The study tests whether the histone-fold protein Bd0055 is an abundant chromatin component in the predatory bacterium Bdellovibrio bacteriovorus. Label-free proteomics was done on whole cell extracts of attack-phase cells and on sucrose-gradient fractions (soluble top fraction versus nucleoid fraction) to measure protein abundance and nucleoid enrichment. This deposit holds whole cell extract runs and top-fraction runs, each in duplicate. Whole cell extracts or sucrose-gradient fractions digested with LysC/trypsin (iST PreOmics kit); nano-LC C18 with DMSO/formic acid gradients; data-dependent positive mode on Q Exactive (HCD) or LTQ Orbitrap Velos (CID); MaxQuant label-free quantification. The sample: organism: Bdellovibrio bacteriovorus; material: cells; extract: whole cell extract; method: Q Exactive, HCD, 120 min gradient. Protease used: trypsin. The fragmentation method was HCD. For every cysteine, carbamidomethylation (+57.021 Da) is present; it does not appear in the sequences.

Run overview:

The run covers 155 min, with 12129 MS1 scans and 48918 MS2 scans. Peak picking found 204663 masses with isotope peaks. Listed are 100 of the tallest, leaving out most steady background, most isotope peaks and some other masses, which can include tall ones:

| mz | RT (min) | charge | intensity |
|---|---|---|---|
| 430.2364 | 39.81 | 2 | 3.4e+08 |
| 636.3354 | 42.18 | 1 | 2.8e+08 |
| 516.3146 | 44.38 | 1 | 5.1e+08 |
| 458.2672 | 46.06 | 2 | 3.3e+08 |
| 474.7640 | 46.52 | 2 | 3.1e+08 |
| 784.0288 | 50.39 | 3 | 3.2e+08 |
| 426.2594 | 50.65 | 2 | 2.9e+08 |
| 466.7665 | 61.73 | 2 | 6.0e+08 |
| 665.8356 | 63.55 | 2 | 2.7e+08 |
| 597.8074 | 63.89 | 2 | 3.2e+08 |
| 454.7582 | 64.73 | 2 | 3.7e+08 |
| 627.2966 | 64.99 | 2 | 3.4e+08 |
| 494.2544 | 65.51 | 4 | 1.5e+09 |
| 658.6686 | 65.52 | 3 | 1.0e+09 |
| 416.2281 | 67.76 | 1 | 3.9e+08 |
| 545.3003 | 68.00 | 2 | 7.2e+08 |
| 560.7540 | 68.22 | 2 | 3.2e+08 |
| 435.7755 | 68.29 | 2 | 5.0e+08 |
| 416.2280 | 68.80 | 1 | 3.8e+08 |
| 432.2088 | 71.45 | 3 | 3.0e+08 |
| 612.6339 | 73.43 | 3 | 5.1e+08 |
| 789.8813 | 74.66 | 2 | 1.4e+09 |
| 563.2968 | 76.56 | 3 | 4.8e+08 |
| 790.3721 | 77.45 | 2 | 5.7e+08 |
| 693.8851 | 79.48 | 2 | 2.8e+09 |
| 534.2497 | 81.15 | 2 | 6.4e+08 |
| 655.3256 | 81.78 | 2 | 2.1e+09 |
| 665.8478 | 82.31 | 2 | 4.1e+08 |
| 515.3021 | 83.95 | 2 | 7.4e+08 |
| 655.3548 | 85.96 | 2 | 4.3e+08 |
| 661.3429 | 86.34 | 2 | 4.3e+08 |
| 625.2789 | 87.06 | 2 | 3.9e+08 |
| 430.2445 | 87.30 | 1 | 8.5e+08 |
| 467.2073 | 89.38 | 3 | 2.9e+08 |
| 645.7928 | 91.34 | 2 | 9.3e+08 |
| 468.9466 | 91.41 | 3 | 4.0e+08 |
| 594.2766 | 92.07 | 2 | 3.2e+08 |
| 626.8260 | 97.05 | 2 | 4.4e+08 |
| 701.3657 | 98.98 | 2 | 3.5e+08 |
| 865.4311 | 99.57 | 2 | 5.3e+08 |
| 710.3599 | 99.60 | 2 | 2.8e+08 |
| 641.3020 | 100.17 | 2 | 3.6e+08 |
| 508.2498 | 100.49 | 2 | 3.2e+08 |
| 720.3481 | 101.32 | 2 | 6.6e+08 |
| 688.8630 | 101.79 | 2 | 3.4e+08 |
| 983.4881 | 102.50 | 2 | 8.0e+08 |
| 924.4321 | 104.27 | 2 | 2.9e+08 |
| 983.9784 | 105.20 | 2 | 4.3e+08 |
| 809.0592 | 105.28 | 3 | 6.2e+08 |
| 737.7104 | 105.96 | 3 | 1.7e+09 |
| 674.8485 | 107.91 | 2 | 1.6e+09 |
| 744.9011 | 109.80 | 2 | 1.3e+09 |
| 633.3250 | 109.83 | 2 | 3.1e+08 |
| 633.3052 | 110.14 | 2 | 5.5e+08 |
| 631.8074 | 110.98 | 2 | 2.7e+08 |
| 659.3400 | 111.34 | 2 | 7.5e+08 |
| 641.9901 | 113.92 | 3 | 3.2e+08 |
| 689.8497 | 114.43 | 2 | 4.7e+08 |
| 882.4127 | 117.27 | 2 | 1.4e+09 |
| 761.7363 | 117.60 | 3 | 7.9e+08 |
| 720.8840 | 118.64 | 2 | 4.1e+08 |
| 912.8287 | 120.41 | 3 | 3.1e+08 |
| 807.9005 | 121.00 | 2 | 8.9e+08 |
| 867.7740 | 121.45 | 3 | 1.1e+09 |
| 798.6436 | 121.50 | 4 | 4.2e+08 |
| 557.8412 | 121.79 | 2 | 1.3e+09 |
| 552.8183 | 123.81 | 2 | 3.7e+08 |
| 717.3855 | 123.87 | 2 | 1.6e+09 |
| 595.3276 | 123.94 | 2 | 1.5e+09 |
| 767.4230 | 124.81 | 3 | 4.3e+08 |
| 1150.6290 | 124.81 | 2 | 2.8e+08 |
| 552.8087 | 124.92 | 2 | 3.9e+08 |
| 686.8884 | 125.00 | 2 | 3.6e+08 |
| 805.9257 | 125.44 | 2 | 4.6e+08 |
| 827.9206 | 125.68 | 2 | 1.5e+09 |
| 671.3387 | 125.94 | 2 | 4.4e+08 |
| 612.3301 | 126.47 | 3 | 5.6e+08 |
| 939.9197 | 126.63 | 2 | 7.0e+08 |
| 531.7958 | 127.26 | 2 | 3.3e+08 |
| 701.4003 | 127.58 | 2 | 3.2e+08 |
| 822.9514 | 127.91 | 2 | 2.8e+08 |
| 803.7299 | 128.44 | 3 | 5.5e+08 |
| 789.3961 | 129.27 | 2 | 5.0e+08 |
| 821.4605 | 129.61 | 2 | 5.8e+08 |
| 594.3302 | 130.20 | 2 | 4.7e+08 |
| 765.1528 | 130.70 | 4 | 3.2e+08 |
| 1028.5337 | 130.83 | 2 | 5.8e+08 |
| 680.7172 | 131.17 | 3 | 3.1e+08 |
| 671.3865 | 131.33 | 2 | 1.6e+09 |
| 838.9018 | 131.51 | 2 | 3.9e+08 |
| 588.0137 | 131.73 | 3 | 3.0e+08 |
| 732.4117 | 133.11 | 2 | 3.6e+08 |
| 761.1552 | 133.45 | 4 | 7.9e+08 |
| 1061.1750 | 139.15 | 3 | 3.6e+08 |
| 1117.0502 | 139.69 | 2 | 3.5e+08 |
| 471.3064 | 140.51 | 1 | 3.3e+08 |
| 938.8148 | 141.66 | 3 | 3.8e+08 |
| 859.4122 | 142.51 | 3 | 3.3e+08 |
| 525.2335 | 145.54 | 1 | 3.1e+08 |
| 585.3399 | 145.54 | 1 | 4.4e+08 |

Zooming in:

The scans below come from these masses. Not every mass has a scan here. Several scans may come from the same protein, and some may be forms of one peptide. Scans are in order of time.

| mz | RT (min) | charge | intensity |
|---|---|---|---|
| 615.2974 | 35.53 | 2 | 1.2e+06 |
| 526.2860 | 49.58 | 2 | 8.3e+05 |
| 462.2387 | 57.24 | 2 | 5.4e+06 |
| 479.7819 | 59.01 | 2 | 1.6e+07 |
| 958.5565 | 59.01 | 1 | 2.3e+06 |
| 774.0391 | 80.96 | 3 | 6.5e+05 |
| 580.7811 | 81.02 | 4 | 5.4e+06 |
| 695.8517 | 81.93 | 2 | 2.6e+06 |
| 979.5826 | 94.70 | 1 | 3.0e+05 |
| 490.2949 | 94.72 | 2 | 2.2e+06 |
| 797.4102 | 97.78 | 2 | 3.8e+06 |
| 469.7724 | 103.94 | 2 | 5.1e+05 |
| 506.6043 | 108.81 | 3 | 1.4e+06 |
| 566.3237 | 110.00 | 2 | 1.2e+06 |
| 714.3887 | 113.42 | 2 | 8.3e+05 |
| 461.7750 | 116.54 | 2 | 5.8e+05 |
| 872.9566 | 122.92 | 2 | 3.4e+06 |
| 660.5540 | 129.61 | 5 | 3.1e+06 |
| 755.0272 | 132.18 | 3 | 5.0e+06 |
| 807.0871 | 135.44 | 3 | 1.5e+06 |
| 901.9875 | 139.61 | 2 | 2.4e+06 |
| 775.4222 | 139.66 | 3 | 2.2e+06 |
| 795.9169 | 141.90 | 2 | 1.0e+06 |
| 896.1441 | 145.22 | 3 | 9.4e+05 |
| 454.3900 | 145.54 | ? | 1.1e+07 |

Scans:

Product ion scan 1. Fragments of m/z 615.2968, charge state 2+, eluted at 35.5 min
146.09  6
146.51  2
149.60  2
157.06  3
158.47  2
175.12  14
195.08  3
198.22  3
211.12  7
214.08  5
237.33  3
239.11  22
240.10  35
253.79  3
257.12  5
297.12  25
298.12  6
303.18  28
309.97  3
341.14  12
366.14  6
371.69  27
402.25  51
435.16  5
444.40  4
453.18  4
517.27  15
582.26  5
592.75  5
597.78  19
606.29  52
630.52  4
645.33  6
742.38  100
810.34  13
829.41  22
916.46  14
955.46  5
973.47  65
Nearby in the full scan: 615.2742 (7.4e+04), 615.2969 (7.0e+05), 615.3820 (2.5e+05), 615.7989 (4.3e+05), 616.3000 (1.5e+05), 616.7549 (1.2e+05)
Peak assignments: 175.12 is y1; 303.18 is y3; 402.25 is y4; 517.27 is y5; 645.33 is y6; 742.38 is y7; 371.69 is y7²⁺; 829.41 is y8; 973.47 is y10; 257.12 is b2; 955.46 is y10-H2O; 239.11 is b2-H2O; 240.10 is b2-NH3; 297.12 is b3-NH3; 810.34 is b8-H2O; 606.29 is p-H2O²⁺; 341.14 is internal-PQD
Likeliest peptide: QQGSSPQDVGAR, secure, 99%
From: Putative xanthine dehydrogenase accessory factor (XdhC, Q6MJY1)

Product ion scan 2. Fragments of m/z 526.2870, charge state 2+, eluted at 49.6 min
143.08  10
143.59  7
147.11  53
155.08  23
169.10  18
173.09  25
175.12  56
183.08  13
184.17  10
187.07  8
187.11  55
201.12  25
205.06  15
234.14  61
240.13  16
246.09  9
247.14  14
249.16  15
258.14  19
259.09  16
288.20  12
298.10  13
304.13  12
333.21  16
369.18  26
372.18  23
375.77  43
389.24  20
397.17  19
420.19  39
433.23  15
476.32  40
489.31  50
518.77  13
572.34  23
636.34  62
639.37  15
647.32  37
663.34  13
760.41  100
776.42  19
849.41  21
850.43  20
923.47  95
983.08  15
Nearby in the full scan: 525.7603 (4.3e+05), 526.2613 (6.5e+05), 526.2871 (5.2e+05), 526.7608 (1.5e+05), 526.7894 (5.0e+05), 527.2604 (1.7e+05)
Peak assignments: 147.11 is y1; 389.24 is y3; 647.32 is y5; 760.41 is y6; 923.47 is y7; 663.34 is b5; 776.42 is b6; 258.14 is y2-H2O; 372.18 is internal-IEE
Likeliest peptide: KYIEEIEK, secure, 99%
From: Glycerol-3-phosphate transporter (glpT, Q6ML66)

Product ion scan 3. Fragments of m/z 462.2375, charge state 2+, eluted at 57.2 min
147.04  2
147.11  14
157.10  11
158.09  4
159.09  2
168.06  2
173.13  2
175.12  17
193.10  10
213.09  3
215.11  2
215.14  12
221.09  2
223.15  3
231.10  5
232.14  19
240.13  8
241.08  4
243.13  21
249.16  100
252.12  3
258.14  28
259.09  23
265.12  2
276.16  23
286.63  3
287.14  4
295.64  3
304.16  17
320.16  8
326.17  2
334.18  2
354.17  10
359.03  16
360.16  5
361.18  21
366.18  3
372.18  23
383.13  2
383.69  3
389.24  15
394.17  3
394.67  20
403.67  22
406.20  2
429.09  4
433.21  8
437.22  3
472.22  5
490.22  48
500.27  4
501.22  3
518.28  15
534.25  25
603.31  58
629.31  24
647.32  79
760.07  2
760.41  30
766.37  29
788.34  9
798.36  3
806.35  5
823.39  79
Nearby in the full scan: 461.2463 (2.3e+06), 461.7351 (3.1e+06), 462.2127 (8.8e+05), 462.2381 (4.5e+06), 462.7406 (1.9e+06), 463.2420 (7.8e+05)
Peak assignments: 175.12 is y1; 232.14 is y2; 361.18 is y3; 490.22 is y4; 603.31 is y5; 766.37 is y6; 383.69 is y6²⁺; 823.39 is y7; 157.10 is b2; 320.16 is b3; 158.09 is y1-NH3; 215.11 is y2-NH3; 472.22 is y4-H2O; 334.18 is internal-GYL; 354.17 is internal-LEE-H2O; 372.18 is internal-LEE
Likeliest peptide: VGYLEEGR with an M+1 precursor, probable, 90%
Probably mixed in: HLDHSESLETYTEER/4 at m/z 462.21, with 304.16 is y2; 433.21 is y3; 534.25 is y4; 798.36 is y6; 806.35 is b7

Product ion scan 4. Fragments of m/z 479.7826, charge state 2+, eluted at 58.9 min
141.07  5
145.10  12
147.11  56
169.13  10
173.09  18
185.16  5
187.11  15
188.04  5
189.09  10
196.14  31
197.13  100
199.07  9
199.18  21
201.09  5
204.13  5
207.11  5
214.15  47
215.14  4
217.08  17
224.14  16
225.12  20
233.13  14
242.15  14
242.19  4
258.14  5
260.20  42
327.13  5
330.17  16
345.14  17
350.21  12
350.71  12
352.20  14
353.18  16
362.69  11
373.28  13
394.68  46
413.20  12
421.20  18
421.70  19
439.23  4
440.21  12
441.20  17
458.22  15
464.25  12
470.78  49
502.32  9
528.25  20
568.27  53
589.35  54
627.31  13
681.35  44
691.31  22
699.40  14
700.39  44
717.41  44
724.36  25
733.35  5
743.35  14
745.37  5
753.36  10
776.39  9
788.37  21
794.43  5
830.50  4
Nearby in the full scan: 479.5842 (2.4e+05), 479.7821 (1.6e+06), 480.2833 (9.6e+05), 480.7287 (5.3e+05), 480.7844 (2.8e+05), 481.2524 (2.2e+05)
Peak assignments: 147.11 is y1; 260.20 is y2; 373.28 is y3; 502.32 is y4; 589.35 is y5; 717.41 is y6; 830.50 is y7; 242.15 is b2; 242.19 is y2-H2O; 699.40 is y6-H2O; 700.39 is y6-NH3; 350.21 is y6-H2O²⁺; 224.14 is b2-H2O; 225.12 is b2-NH3; 352.20 is b3-H2O; 353.18 is b3-NH3; 439.23 is b4-H2O; 440.21 is b4-NH3; 568.27 is b5-H2O; 681.35 is b6-H2O; 794.43 is b7-H2O; 214.15 is a2; 470.78 is p-H2O²⁺; 189.09 is internal-SE-CO; 199.07 is internal-SE-H2O; 217.08 is internal-SE; 327.13 is internal-QSE-H2O; 330.17 is internal-SEI; 345.14 is internal-QSE; 458.22 is internal-IQSE
Likeliest peptide: QIQSEIIK, secure, 99%
From: HIT family hydrolases (Bd0570, Q6MQA8)

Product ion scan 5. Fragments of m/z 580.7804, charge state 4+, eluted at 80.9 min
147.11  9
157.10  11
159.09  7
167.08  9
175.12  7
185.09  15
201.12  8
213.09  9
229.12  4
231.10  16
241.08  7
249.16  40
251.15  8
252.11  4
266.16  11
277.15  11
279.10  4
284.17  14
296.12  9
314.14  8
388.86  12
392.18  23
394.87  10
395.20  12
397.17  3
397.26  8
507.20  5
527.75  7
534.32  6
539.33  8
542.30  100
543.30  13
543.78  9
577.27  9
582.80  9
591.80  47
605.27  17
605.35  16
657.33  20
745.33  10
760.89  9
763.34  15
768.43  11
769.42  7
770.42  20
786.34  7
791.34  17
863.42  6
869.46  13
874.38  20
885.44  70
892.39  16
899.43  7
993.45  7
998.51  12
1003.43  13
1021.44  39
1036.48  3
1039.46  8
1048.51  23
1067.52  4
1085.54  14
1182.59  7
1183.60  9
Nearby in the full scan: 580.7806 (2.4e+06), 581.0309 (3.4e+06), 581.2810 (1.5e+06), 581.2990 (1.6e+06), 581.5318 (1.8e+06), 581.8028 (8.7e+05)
Peak assignments: 147.11 is y1; 284.17 is y2; 397.26 is y3; 534.32 is y4; 605.35 is y5; 869.46 is y7; 998.51 is y8; 1085.54 is y9; 1182.59 is y10; 591.80 is y10²⁺; 394.87 is y10³⁺; 1039.46 is b8; 266.16 is y2-H2O; 1067.52 is y9-H2O; 582.80 is y10-H2O²⁺; 241.08 is b2-H2O; 605.27 is b5-H2O; 791.34 is b6-H2O; 892.39 is b7-H2O; 1021.44 is b8-H2O; 231.10 is a2; 296.12 is internal-PSE-H2O; 314.14 is internal-PSE; 159.09 is imm. W; 395.20 is y10³⁺ isotope; 1183.60 is y10 isotope
Likeliest peptide: EEINHWTEVPSETYAHLHK, secure, 99%
From: HIT family hydrolases (Bd0570, Q6MQA8)
Probably mixed in: IYDLDPAQAR/2 at m/z 581.30, with 175.12 is y1; 277.15 is b2; 392.18 is b3; 542.30 is y5; 657.33 is y6; 770.42 is y7; 885.44 is y8; 1048.51 is y9

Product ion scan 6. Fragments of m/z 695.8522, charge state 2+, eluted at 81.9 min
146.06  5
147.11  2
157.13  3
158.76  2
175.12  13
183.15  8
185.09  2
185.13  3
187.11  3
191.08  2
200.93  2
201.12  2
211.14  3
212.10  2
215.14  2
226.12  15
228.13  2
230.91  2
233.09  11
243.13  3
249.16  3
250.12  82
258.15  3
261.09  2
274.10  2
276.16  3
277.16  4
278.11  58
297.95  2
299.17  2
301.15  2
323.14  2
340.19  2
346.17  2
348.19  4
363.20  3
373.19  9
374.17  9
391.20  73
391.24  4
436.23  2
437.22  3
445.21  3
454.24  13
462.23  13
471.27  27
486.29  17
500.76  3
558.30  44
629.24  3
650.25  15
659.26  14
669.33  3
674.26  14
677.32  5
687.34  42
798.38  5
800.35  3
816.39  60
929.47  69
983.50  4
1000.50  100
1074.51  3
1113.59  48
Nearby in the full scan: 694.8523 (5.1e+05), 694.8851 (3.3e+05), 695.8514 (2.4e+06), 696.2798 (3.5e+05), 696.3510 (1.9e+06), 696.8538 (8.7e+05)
Peak assignments: 175.12 is y1; 471.27 is y4; 558.30 is y5; 687.34 is y6; 816.39 is y7; 929.47 is y8; 1000.50 is y9; 500.76 is y9²⁺; 1113.59 is y10; 278.11 is b2; 391.20 is b3; 462.23 is b4; 454.24 is y4-NH3; 669.33 is y6-H2O; 798.38 is y7-H2O; 261.09 is b2-NH3; 373.19 is b3-H2O; 374.17 is b3-NH3; 445.21 is b4-NH3; 250.12 is a2; 363.20 is a3; 157.13 is internal-LA-CO; 185.09 is internal-SP; 185.13 is internal-LA; 215.14 is internal-LE-CO; 226.12 is internal-PQ; 243.13 is internal-LE; 249.16 is internal-YL-CO; 277.16 is internal-YL; 348.19 is internal-YLA
Likeliest peptide: NYLALEESPQAR, secure, 99%
From: Predicted metal-dependent hydrolase (Bd3303, Q6MI67)

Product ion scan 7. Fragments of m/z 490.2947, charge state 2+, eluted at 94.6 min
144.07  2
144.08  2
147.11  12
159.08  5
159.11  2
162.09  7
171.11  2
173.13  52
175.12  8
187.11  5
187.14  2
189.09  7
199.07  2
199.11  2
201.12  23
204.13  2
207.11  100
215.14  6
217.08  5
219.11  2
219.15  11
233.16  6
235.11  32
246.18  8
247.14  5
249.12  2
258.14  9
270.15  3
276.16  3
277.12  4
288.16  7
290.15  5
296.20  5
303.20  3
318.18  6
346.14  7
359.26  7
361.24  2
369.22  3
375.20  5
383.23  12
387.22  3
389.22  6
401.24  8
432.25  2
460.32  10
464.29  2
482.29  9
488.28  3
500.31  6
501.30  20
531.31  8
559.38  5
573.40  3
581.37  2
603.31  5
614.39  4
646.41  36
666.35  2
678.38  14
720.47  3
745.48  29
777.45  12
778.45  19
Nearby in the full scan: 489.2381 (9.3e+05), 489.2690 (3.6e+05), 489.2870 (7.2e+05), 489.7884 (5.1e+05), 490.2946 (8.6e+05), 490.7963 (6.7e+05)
Peak assignments: 147.11 is y1; 246.18 is y2; 359.26 is y3; 559.38 is y5; 646.41 is y6; 745.48 is y7; 235.11 is b2; 603.31 is b6-H2O; 207.11 is a2; 159.11 is internal-VS-CO; 173.13 is internal-VT-CO; 187.11 is internal-VS; 187.14 is internal-TL-CO; 201.12 is internal-VT; 215.14 is internal-TL; 219.15 is internal-FV-CO; 247.14 is internal-FV; 270.15 is internal-SVT-H2O; 288.16 is internal-SVT; 387.22 is internal-VSVT; 401.24 is internal-SVTL
Likeliest peptide: SFVSVTLVK, secure, 99%
From: Putative xanthine dehydrogenase accessory factor (XdhC, Q6MJY1)

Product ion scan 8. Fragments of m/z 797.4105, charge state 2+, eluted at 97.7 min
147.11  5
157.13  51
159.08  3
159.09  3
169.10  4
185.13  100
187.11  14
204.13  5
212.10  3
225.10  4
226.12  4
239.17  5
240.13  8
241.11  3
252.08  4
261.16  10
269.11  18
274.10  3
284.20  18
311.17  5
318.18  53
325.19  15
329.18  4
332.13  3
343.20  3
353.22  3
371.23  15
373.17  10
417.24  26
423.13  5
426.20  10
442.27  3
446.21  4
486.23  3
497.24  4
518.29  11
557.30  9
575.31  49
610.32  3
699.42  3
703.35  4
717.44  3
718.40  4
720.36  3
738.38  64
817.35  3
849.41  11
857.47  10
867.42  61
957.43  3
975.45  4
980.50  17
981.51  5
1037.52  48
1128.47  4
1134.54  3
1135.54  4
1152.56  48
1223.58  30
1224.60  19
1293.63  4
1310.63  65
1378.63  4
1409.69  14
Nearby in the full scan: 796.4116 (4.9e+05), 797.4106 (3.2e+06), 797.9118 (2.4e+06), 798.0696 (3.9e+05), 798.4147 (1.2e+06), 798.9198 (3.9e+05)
Peak assignments: 147.11 is y1; 204.13 is y2; 261.16 is y3; 318.18 is y4; 417.24 is y5; 518.29 is y6; 575.31 is y7; 738.38 is y8; 867.42 is y9; 980.50 is y10; 1037.52 is y11; 1152.56 is y12; 1223.58 is y13; 1310.63 is y14; 1409.69 is y15; 185.13 is b2; 284.20 is b3; 371.23 is b4; 442.27 is b5; 557.30 is b6; 187.11 is y2-NH3; 720.36 is y8-H2O; 849.41 is y9-H2O; 1134.54 is y12-H2O; 1135.54 is y12-NH3; 353.22 is b4-H2O; 157.13 is a2; 159.08 is internal-SA; 274.10 is internal-SAD; 373.17 is internal-VSAD
Likeliest peptide: ALVSADGLEYGTVGGGK, secure, 99%
From: Putative xanthine dehydrogenase accessory factor (XdhC, Q6MJY1)

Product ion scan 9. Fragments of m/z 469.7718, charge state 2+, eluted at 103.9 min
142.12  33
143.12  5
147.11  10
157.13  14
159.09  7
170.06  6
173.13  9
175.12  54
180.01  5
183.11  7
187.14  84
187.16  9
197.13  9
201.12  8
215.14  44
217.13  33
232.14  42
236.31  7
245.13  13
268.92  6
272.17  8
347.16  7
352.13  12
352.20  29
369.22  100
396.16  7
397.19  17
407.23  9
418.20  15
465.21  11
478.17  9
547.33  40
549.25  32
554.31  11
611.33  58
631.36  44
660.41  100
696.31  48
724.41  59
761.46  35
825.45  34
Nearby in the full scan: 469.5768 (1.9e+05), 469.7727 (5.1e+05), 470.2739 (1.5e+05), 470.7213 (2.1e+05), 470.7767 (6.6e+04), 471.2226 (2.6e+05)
Peak assignments: 147.11 is y1; 407.23 is y3; 554.31 is y4; 611.33 is y5; 724.41 is y6; 825.45 is y7; 215.14 is b2; 547.33 is y5-CH4SO; 660.41 is y6-CH4SO; 761.46 is y7-CH4SO; 197.13 is b2-H2O; 187.14 is a2; 352.13 is internal-GFM(ox); 465.21 is internal-IGFM(ox)
Likeliest peptide: ITIGFM(ox)LK, secure, 99%
From: Glycerol-3-phosphate transporter (glpT, Q6ML66)

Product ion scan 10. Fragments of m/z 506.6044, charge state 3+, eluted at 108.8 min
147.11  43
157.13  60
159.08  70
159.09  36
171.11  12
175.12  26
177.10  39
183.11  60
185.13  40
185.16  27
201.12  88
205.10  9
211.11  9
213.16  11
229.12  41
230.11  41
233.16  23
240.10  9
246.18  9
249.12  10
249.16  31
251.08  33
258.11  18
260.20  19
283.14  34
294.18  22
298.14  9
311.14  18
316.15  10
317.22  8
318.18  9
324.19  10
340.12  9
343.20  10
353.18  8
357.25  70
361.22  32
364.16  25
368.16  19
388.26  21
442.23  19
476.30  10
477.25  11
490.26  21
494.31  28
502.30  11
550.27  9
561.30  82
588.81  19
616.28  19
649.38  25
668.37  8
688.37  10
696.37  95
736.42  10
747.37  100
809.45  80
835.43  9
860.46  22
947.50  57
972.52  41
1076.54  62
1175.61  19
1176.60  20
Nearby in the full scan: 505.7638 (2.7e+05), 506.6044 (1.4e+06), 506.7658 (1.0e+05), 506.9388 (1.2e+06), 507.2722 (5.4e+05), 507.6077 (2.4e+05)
Peak assignments: 147.11 is y1; 260.20 is y2; 357.25 is y3; 494.31 is y4; 696.37 is y6; 809.45 is y7; 972.52 is y8; 1176.60 is y10; 588.81 is y10²⁺; 229.12 is b2; 476.30 is y4-H2O; 211.11 is b2-H2O; 324.19 is b3-H2O; 201.12 is a2; 298.14 is internal-LSD-H2O; 316.15 is internal-LSD; 318.18 is internal-LGF; 340.12 is internal-SDH; 368.16 is internal-GFY
Likeliest peptide: EVLGFYLSDHPLK, secure, 99%
From: DNA polymerase III subunit alpha (dnaE, Q6MLD4)

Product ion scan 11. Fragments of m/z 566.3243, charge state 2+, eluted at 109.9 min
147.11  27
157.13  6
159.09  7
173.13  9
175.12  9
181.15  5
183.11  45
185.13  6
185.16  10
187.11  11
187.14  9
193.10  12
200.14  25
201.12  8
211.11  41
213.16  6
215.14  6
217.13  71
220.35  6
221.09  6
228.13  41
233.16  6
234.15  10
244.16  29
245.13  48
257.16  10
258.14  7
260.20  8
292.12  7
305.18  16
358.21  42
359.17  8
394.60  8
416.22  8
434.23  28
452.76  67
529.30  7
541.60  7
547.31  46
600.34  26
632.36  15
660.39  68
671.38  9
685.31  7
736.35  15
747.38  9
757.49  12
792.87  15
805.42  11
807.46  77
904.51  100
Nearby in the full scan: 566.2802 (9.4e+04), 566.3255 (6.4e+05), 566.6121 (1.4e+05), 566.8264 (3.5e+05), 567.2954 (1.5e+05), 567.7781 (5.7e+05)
Peak assignments: 147.11 is y1; 234.15 is y2; 305.18 is y3; 434.23 is y4; 547.31 is y5; 660.39 is y6; 807.46 is y7; 904.51 is y8; 452.76 is y8²⁺; 228.13 is b2; 416.22 is y4-H2O; 211.11 is b2-NH3; 200.14 is a2; 217.13 is internal-PF-CO; 245.13 is internal-PF; 358.21 is internal-PFL; 671.38 is internal-PFLLEA
Likeliest peptide: INPFLLEASK, uncertain, 50% / LNPFLLEASK, uncertain, 50%
Leucine and isoleucine cannot be told apart here.
From: DNA polymerase III subunit alpha (dnaE, Q6MLD4)

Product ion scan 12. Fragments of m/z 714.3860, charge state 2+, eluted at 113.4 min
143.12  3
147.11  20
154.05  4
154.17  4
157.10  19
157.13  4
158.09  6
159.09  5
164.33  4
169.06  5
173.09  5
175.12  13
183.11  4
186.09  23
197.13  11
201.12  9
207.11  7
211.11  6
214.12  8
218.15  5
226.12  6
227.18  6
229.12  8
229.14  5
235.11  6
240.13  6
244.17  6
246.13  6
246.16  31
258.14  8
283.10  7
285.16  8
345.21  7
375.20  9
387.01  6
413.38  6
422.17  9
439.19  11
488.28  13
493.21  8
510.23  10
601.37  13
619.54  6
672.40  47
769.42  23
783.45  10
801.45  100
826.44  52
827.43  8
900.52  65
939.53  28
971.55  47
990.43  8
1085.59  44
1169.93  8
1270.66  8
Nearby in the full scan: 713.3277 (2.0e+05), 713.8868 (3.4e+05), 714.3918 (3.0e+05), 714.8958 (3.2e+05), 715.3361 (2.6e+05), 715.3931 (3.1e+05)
Peak assignments: 175.12 is y1; 246.16 is y2; 375.20 is y3; 488.28 is y4; 601.37 is y5; 672.40 is y6; 801.45 is y7; 900.52 is y8; 971.55 is y9; 1085.59 is y10; 1270.66 is y12; 157.10 is b2; 214.12 is b3; 158.09 is y1-NH3; 783.45 is y7-H2O; 439.19 is b5-NH3; 510.23 is b6-NH3; 186.09 is internal-GQ; 201.12 is internal-VE-CO; 211.11 is internal-VE-H2O; 227.18 is internal-II; 229.12 is internal-VE; 285.16 is internal-VGQ
Likeliest peptide: GVGQNAVEAIIEAR with an M+1 precursor, secure, 99%
From: DNA polymerase III subunit alpha (dnaE, Q6MLD4)

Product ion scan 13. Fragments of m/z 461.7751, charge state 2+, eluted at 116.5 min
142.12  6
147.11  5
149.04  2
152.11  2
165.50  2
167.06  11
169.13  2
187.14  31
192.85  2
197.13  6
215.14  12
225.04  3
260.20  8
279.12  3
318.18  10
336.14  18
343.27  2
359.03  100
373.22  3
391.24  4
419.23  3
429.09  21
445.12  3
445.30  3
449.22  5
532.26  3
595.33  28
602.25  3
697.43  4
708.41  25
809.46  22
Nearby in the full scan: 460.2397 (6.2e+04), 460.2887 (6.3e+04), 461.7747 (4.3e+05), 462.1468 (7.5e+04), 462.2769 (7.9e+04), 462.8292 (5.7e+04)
Compared with scan 9, this peptide measures about 15.99 Da lighter. Recurring here: scan 9's b2 and y1. Moved by the same mass: that scan's y3 to 391.24, y5 to 595.33, y6 to 708.41, y7 to 809.46.
Peak assignments: 147.11 is y1; 260.20 is y2; 391.24 is y3; 595.33 is y5; 708.41 is y6; 809.46 is y7; 215.14 is b2; 373.22 is y3-H2O; 197.13 is b2-H2O; 187.14 is a2; 318.18 is internal-IGF; 336.14 is internal-GFM; 419.23 is internal-TIGF; 449.22 is internal-IGFM
Likeliest peptide: ITIGFMLK, secure, 99%
From: Glycerol-3-phosphate transporter (glpT, Q6ML66)

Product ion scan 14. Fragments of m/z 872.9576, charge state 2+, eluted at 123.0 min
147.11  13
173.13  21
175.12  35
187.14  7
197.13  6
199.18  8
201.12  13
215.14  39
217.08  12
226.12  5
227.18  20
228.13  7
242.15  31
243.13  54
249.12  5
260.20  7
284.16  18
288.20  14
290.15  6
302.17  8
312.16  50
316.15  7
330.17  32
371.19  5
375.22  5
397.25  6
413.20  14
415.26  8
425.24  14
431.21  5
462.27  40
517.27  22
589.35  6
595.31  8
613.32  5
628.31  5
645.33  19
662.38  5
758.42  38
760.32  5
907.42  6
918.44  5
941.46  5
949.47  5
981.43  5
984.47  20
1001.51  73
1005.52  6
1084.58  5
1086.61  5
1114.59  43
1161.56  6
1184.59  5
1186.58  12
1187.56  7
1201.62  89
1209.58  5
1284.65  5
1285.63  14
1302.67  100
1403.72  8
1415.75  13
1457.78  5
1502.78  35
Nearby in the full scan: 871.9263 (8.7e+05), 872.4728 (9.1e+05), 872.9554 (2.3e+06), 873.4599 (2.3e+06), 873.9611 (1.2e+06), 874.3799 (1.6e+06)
Peak assignments: 175.12 is y1; 290.15 is y2; 517.27 is y4; 645.33 is y5; 758.42 is y6; 1001.51 is y8; 1114.59 is y9; 1201.62 is y10; 1302.67 is y11; 1415.75 is y12; 1502.78 is y13; 243.13 is b2; 330.17 is b3; 628.31 is y5-NH3; 984.47 is y8-NH3; 1184.59 is y10-NH3; 1284.65 is y11-H2O; 1285.63 is y11-NH3; 312.16 is b3-H2O; 425.24 is b4-H2O; 613.32 is b6-H2O; 215.14 is a2; 302.17 is a3; 173.13 is internal-SI-CO; 201.12 is internal-SI; 217.08 is internal-ES; 228.13 is internal-NL; 242.15 is internal-LQ; 415.26 is internal-ITSL; 431.21 is internal-ESIT
Likeliest peptide: LESITSLQDLQNLDR, secure, 99%
From: Predicted metal-dependent hydrolase (Bd3303, Q6MI67)

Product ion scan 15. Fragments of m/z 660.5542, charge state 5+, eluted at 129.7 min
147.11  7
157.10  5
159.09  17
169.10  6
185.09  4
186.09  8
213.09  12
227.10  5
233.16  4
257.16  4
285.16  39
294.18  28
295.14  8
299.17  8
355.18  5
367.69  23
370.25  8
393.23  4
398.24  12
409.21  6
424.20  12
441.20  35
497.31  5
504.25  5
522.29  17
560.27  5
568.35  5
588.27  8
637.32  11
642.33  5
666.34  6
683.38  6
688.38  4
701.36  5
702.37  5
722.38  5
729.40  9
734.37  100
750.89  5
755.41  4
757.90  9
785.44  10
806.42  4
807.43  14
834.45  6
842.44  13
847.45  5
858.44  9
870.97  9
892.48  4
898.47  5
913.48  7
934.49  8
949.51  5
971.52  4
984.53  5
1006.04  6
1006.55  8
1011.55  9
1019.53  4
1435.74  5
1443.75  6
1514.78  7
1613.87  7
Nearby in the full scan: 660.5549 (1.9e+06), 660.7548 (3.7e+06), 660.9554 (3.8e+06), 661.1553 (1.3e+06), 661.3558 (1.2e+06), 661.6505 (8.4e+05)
Peak assignments: 147.11 is y1; 294.18 is y2; 409.21 is y3; 522.29 is y4; 637.32 is y5; 734.37 is y6; 367.69 is y6²⁺; 847.45 is y7; 934.49 is y8; 157.10 is b2; 285.16 is b3; 398.24 is b4; 497.31 is b5; 568.35 is b6; 949.51 is b17²⁺; 1006.04 is b18²⁺; 755.41 is b8-NH3; 257.16 is a3; 370.25 is a4; 169.10 is internal-PA; 185.09 is internal-PD-CO; 186.09 is internal-GQ; 213.09 is internal-PD; 299.17 is internal-GQI; 355.18 is internal-PAW; 441.20 is internal-PDLD; 588.27 is internal-PDLDF; 159.09 is imm. W; 1006.55 is b18²⁺ isotope
Likeliest peptide: VGQIVAGFEVPHYHLHLIPAWSIPDLDFK, secure, 99%
From: HIT family hydrolases (Bd0570, Q6MQA8)

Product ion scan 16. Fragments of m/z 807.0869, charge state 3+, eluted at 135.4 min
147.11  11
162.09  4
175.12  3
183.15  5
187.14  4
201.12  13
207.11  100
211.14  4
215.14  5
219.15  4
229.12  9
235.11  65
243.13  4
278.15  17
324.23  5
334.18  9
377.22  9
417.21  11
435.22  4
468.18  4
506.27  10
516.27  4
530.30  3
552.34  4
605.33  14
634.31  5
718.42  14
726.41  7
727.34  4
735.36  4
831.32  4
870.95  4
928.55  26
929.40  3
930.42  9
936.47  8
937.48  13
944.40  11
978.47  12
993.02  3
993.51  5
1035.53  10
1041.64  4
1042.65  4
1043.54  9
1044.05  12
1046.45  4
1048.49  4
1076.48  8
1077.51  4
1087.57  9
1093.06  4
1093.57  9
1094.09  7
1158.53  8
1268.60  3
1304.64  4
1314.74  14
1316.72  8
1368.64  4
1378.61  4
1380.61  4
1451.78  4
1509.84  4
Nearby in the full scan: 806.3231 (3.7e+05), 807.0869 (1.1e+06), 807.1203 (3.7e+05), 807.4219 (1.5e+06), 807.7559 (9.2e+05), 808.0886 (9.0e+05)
Peak assignments: 147.11 is y1; 278.15 is y2; 377.22 is y3; 506.27 is y4; 605.33 is y5; 718.42 is y6; 928.55 is y8; 1041.64 is y9; 1314.74 is y12; 1451.78 is y13; 726.41 is y13²⁺; 870.95 is y16²⁺; 936.47 is y17²⁺; 993.02 is y18²⁺; 1043.54 is y19²⁺; 1093.06 is y20²⁺; 235.11 is b2; 334.18 is b3; 435.22 is b4; 1378.61 is b13; 417.21 is b4-H2O; 530.30 is b5-H2O; 207.11 is a2; 183.15 is internal-LP-CO; 187.14 is internal-TL-CO; 201.12 is internal-VT; 211.14 is internal-LP; 215.14 is internal-TL; 229.12 is internal-DL; 324.23 is internal-LPI; 552.34 is internal-PILVE; 1042.65 is y9 isotope; 1044.05 is y19²⁺ isotope; 1093.57 is y20²⁺ isotope
Likeliest peptide: SFVTLMTMGHGTDLPILVEVMK, secure, 99%
From: Putative xanthine dehydrogenase accessory factor (XdhC, Q6MJY1)

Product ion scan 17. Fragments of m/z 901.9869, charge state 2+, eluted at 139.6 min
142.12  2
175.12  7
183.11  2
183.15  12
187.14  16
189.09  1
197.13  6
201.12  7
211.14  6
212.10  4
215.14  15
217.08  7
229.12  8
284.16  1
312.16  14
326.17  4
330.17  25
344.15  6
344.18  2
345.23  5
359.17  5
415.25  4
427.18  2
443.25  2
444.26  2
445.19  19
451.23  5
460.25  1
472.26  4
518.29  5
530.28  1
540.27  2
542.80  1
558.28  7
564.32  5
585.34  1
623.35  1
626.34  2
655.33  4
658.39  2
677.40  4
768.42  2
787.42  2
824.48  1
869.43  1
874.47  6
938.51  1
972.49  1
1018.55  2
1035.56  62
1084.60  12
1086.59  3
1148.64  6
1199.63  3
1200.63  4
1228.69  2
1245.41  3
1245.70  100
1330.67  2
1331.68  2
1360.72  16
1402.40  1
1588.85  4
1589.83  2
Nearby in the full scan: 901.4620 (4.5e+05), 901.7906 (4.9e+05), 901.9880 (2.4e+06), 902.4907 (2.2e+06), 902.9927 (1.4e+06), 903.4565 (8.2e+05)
Peak assignments: 175.12 is y1; 451.23 is y3; 564.32 is y4; 677.40 is y5; 824.48 is y6; 938.51 is y7; 1035.56 is y8; 518.29 is y8²⁺; 1148.64 is y9; 1245.70 is y10; 623.35 is y10²⁺; 1360.72 is y11; 1588.85 is y13; 215.14 is b2; 330.17 is b3; 443.25 is b4; 558.28 is b5; 655.33 is b6; 768.42 is b7; 1018.55 is y8-NH3; 1228.69 is y10-NH3; 197.13 is b2-H2O; 312.16 is b3-H2O; 540.27 is b5-H2O; 187.14 is a2; 415.25 is a4; 530.28 is a5; 183.15 is internal-PL-CO; 189.09 is internal-TD-CO; 201.12 is internal-DL-CO; 211.14 is internal-PL; 212.10 is internal-PN; 217.08 is internal-TD; 229.12 is internal-DL; 326.17 is internal-LDP; 344.15 is internal-DLD; 359.17 is internal-PNF; 445.19 is internal-TDLD; 472.26 is internal-LPNF; 585.34 is internal-PNFLL
Likeliest peptide: ITDLDPLPNFLLFER, secure, 99%
From: DNA polymerase III subunit alpha (dnaE, Q6MLD4)

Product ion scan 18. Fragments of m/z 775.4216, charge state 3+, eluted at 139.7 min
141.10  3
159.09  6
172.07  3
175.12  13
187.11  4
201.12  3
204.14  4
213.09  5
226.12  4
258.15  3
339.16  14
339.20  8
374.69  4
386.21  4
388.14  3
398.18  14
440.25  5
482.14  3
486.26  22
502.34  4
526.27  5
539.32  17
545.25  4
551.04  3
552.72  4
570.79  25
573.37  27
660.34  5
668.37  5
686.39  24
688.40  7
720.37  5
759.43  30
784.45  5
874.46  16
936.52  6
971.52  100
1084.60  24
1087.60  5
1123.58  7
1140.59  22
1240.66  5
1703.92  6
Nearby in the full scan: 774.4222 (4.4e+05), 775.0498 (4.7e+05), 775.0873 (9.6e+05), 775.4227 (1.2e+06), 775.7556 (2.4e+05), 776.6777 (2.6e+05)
Peak assignments: 175.12 is y1; 502.34 is y4; 573.37 is y5; 688.40 is y6; 759.43 is y7; 874.46 is y8; 971.52 is y9; 486.26 is y9²⁺; 1084.60 is y10; 440.25 is b4; 539.32 is b5; 686.39 is b6; 1140.59 is b10; 668.37 is b6-H2O; 1123.58 is b10-NH3; 172.07 is internal-NG; 213.09 is internal-PD; 226.12 is internal-PQ; 339.20 is internal-PQL; 398.18 is internal-PWN; 545.25 is internal-FPWN; 159.09 is imm. W
Likeliest peptide: TPQLVFPWNGVLPDADAITLR with an M+1 precursor, secure, 99%
From: DNA-binding domain-containing protein (Bd1814, Q6MM33)

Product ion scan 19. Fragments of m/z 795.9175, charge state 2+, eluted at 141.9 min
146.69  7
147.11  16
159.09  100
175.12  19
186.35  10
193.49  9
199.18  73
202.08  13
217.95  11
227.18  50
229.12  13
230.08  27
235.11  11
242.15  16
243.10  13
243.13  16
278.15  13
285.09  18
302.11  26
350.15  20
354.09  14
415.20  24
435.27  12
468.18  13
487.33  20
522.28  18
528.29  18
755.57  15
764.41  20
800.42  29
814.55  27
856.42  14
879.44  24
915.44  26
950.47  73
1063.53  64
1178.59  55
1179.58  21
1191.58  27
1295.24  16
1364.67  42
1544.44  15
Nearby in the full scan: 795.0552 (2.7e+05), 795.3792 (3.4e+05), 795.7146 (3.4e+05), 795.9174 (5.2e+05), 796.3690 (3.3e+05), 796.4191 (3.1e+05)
Peak assignments: 147.11 is y1; 278.15 is y2; 522.28 is y4; 764.41 is y6; 879.44 is y7; 950.47 is y8; 1178.59 is y10; 1364.67 is y11; 227.18 is b2; 528.29 is b4; 199.18 is a2; 229.12 is internal-DL; 243.13 is internal-IE; 302.11 is internal-WD; 415.20 is internal-LWD; 159.09 is imm. W
Likeliest peptide: ILWDLADIEMIMK, secure, 99%
From: Predicted metal-dependent hydrolase (Bd3303, Q6MI67)

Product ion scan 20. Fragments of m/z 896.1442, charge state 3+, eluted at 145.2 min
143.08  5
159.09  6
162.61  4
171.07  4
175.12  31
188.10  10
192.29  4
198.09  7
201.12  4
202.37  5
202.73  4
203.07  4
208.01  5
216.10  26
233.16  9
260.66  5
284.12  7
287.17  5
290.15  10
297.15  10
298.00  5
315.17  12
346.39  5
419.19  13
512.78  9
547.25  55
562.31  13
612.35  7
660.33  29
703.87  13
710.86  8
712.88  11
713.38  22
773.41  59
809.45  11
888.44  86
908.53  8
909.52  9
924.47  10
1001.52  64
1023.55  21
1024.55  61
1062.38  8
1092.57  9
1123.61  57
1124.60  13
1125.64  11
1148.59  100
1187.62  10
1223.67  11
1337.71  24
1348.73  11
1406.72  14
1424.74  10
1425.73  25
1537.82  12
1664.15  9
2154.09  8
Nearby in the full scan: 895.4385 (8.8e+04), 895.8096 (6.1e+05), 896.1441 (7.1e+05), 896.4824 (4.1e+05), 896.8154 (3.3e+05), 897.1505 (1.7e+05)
Peak assignments: 175.12 is y1; 290.15 is y2; 419.19 is y3; 547.25 is y4; 660.33 is y5; 773.41 is y6; 888.44 is y7; 1001.52 is y8; 1148.59 is y9; 1348.73 is y11; 216.10 is b2; 315.17 is b3; 909.52 is b8; 1024.55 is b9; 512.78 is b9²⁺; 1123.61 is b10; 562.31 is b10²⁺; 1337.71 is b12; 1424.74 is b13; 712.88 is b13²⁺; 1537.82 is b14; 198.09 is b2-H2O; 297.15 is b3-H2O; 1406.72 is b13-H2O; 703.87 is b13-H2O²⁺; 188.10 is a2; 287.17 is a3; 201.12 is internal-TV; 203.07 is internal-DS; 713.38 is b13²⁺ isotope
Likeliest peptide: NTVVERPLDVVDSLFIDLLQEDR with an M+1 precursor, secure, 99%
From: DNA-binding domain-containing protein (Bd1814, Q6MM33)

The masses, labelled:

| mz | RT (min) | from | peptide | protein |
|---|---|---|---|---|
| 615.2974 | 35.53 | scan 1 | QQGSSPQDVGAR | XdhC |
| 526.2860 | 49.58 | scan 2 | KYIEEIEK | glpT |
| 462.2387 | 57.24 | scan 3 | VGYLEEGR with an M+1 precursor | - |
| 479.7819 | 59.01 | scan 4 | QIQSEIIK | HIT family hydrolases (Q6MQA8) |
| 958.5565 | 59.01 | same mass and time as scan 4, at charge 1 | QIQSEIIK | HIT family hydrolases (Q6MQA8) |
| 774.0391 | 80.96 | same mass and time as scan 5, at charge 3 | EEINHWTEVPSETYAHLHK | HIT family hydrolases (Q6MQA8) |
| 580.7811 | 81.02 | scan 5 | EEINHWTEVPSETYAHLHK | HIT family hydrolases (Q6MQA8) |
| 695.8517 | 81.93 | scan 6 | NYLALEESPQAR | Predicted metal-dependent hydrolase (Q6MI67) |
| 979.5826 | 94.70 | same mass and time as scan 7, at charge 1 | SFVSVTLVK | XdhC |
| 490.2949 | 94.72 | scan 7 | SFVSVTLVK | XdhC |
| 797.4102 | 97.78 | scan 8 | ALVSADGLEYGTVGGGK | XdhC |
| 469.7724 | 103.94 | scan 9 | ITIGFM(ox)LK | glpT |
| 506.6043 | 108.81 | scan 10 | EVLGFYLSDHPLK | dnaE |
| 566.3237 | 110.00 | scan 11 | INPFLLEASK (I or L uncertain) | dnaE |
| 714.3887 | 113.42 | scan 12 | GVGQNAVEAIIEAR with an M+1 precursor | dnaE |
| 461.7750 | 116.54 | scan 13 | ITIGFMLK | glpT |
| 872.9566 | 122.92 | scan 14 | LESITSLQDLQNLDR | Predicted metal-dependent hydrolase (Q6MI67) |
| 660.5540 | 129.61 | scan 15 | VGQIVAGFEVPHYHLHLIPAWSIPDLDFK | HIT family hydrolases (Q6MQA8) |
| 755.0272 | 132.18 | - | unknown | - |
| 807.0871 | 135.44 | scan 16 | SFVTLMTMGHGTDLPILVEVMK | XdhC |
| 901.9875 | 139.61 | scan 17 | ITDLDPLPNFLLFER | dnaE |
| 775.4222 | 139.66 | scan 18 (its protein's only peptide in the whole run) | TPQLVFPWNGVLPDADAITLR with an M+1 precursor | DNA-binding domain-containing protein (Q6MM33) (rests on one peptide) |
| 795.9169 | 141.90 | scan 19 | ILWDLADIEMIMK | Predicted metal-dependent hydrolase (Q6MI67) |
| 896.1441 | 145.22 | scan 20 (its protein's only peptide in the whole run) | NTVVERPLDVVDSLFIDLLQEDR with an M+1 precursor | DNA-binding domain-containing protein (Q6MM33) (rests on one peptide) |
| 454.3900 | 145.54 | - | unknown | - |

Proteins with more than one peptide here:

- Scans 1, 7, 8 and 16: 4 peptides of Putative xanthine dehydrogenase accessory factor (XdhC, Q6MJY1). These scans cover residues 19-56 and 170-191 of its 260 residues.
- Scans 2, 9 and 13: 2 peptides of Glycerol-3-phosphate transporter (glpT, Q6ML66). These scans cover residues 274-281 and 484-491 of its 513 residues.
- Scans 4, 5 and 15: 3 peptides of HIT family hydrolases (Bd0570, Q6MQA8). These scans cover residues 44-62, 80-108 and 120-127 of its 133 residues.
- Scans 6, 14 and 19: 3 peptides of Predicted metal-dependent hydrolase (Bd3303, Q6MI67). These scans cover residues 27-41, 241-253 and 368-379 of its 422 residues.
- Scans 10, 11, 12 and 17: 4 peptides of DNA polymerase III subunit alpha (dnaE, Q6MLD4). These scans cover residues 187-196, 390-404, 841-854 and 956-968 of its 1179 residues.
- Scans 18 and 20: 2 peptides of DNA-binding domain-containing protein (Bd1814, Q6MM33). These scans cover residues 7-27 and 217-239 of its 283 residues.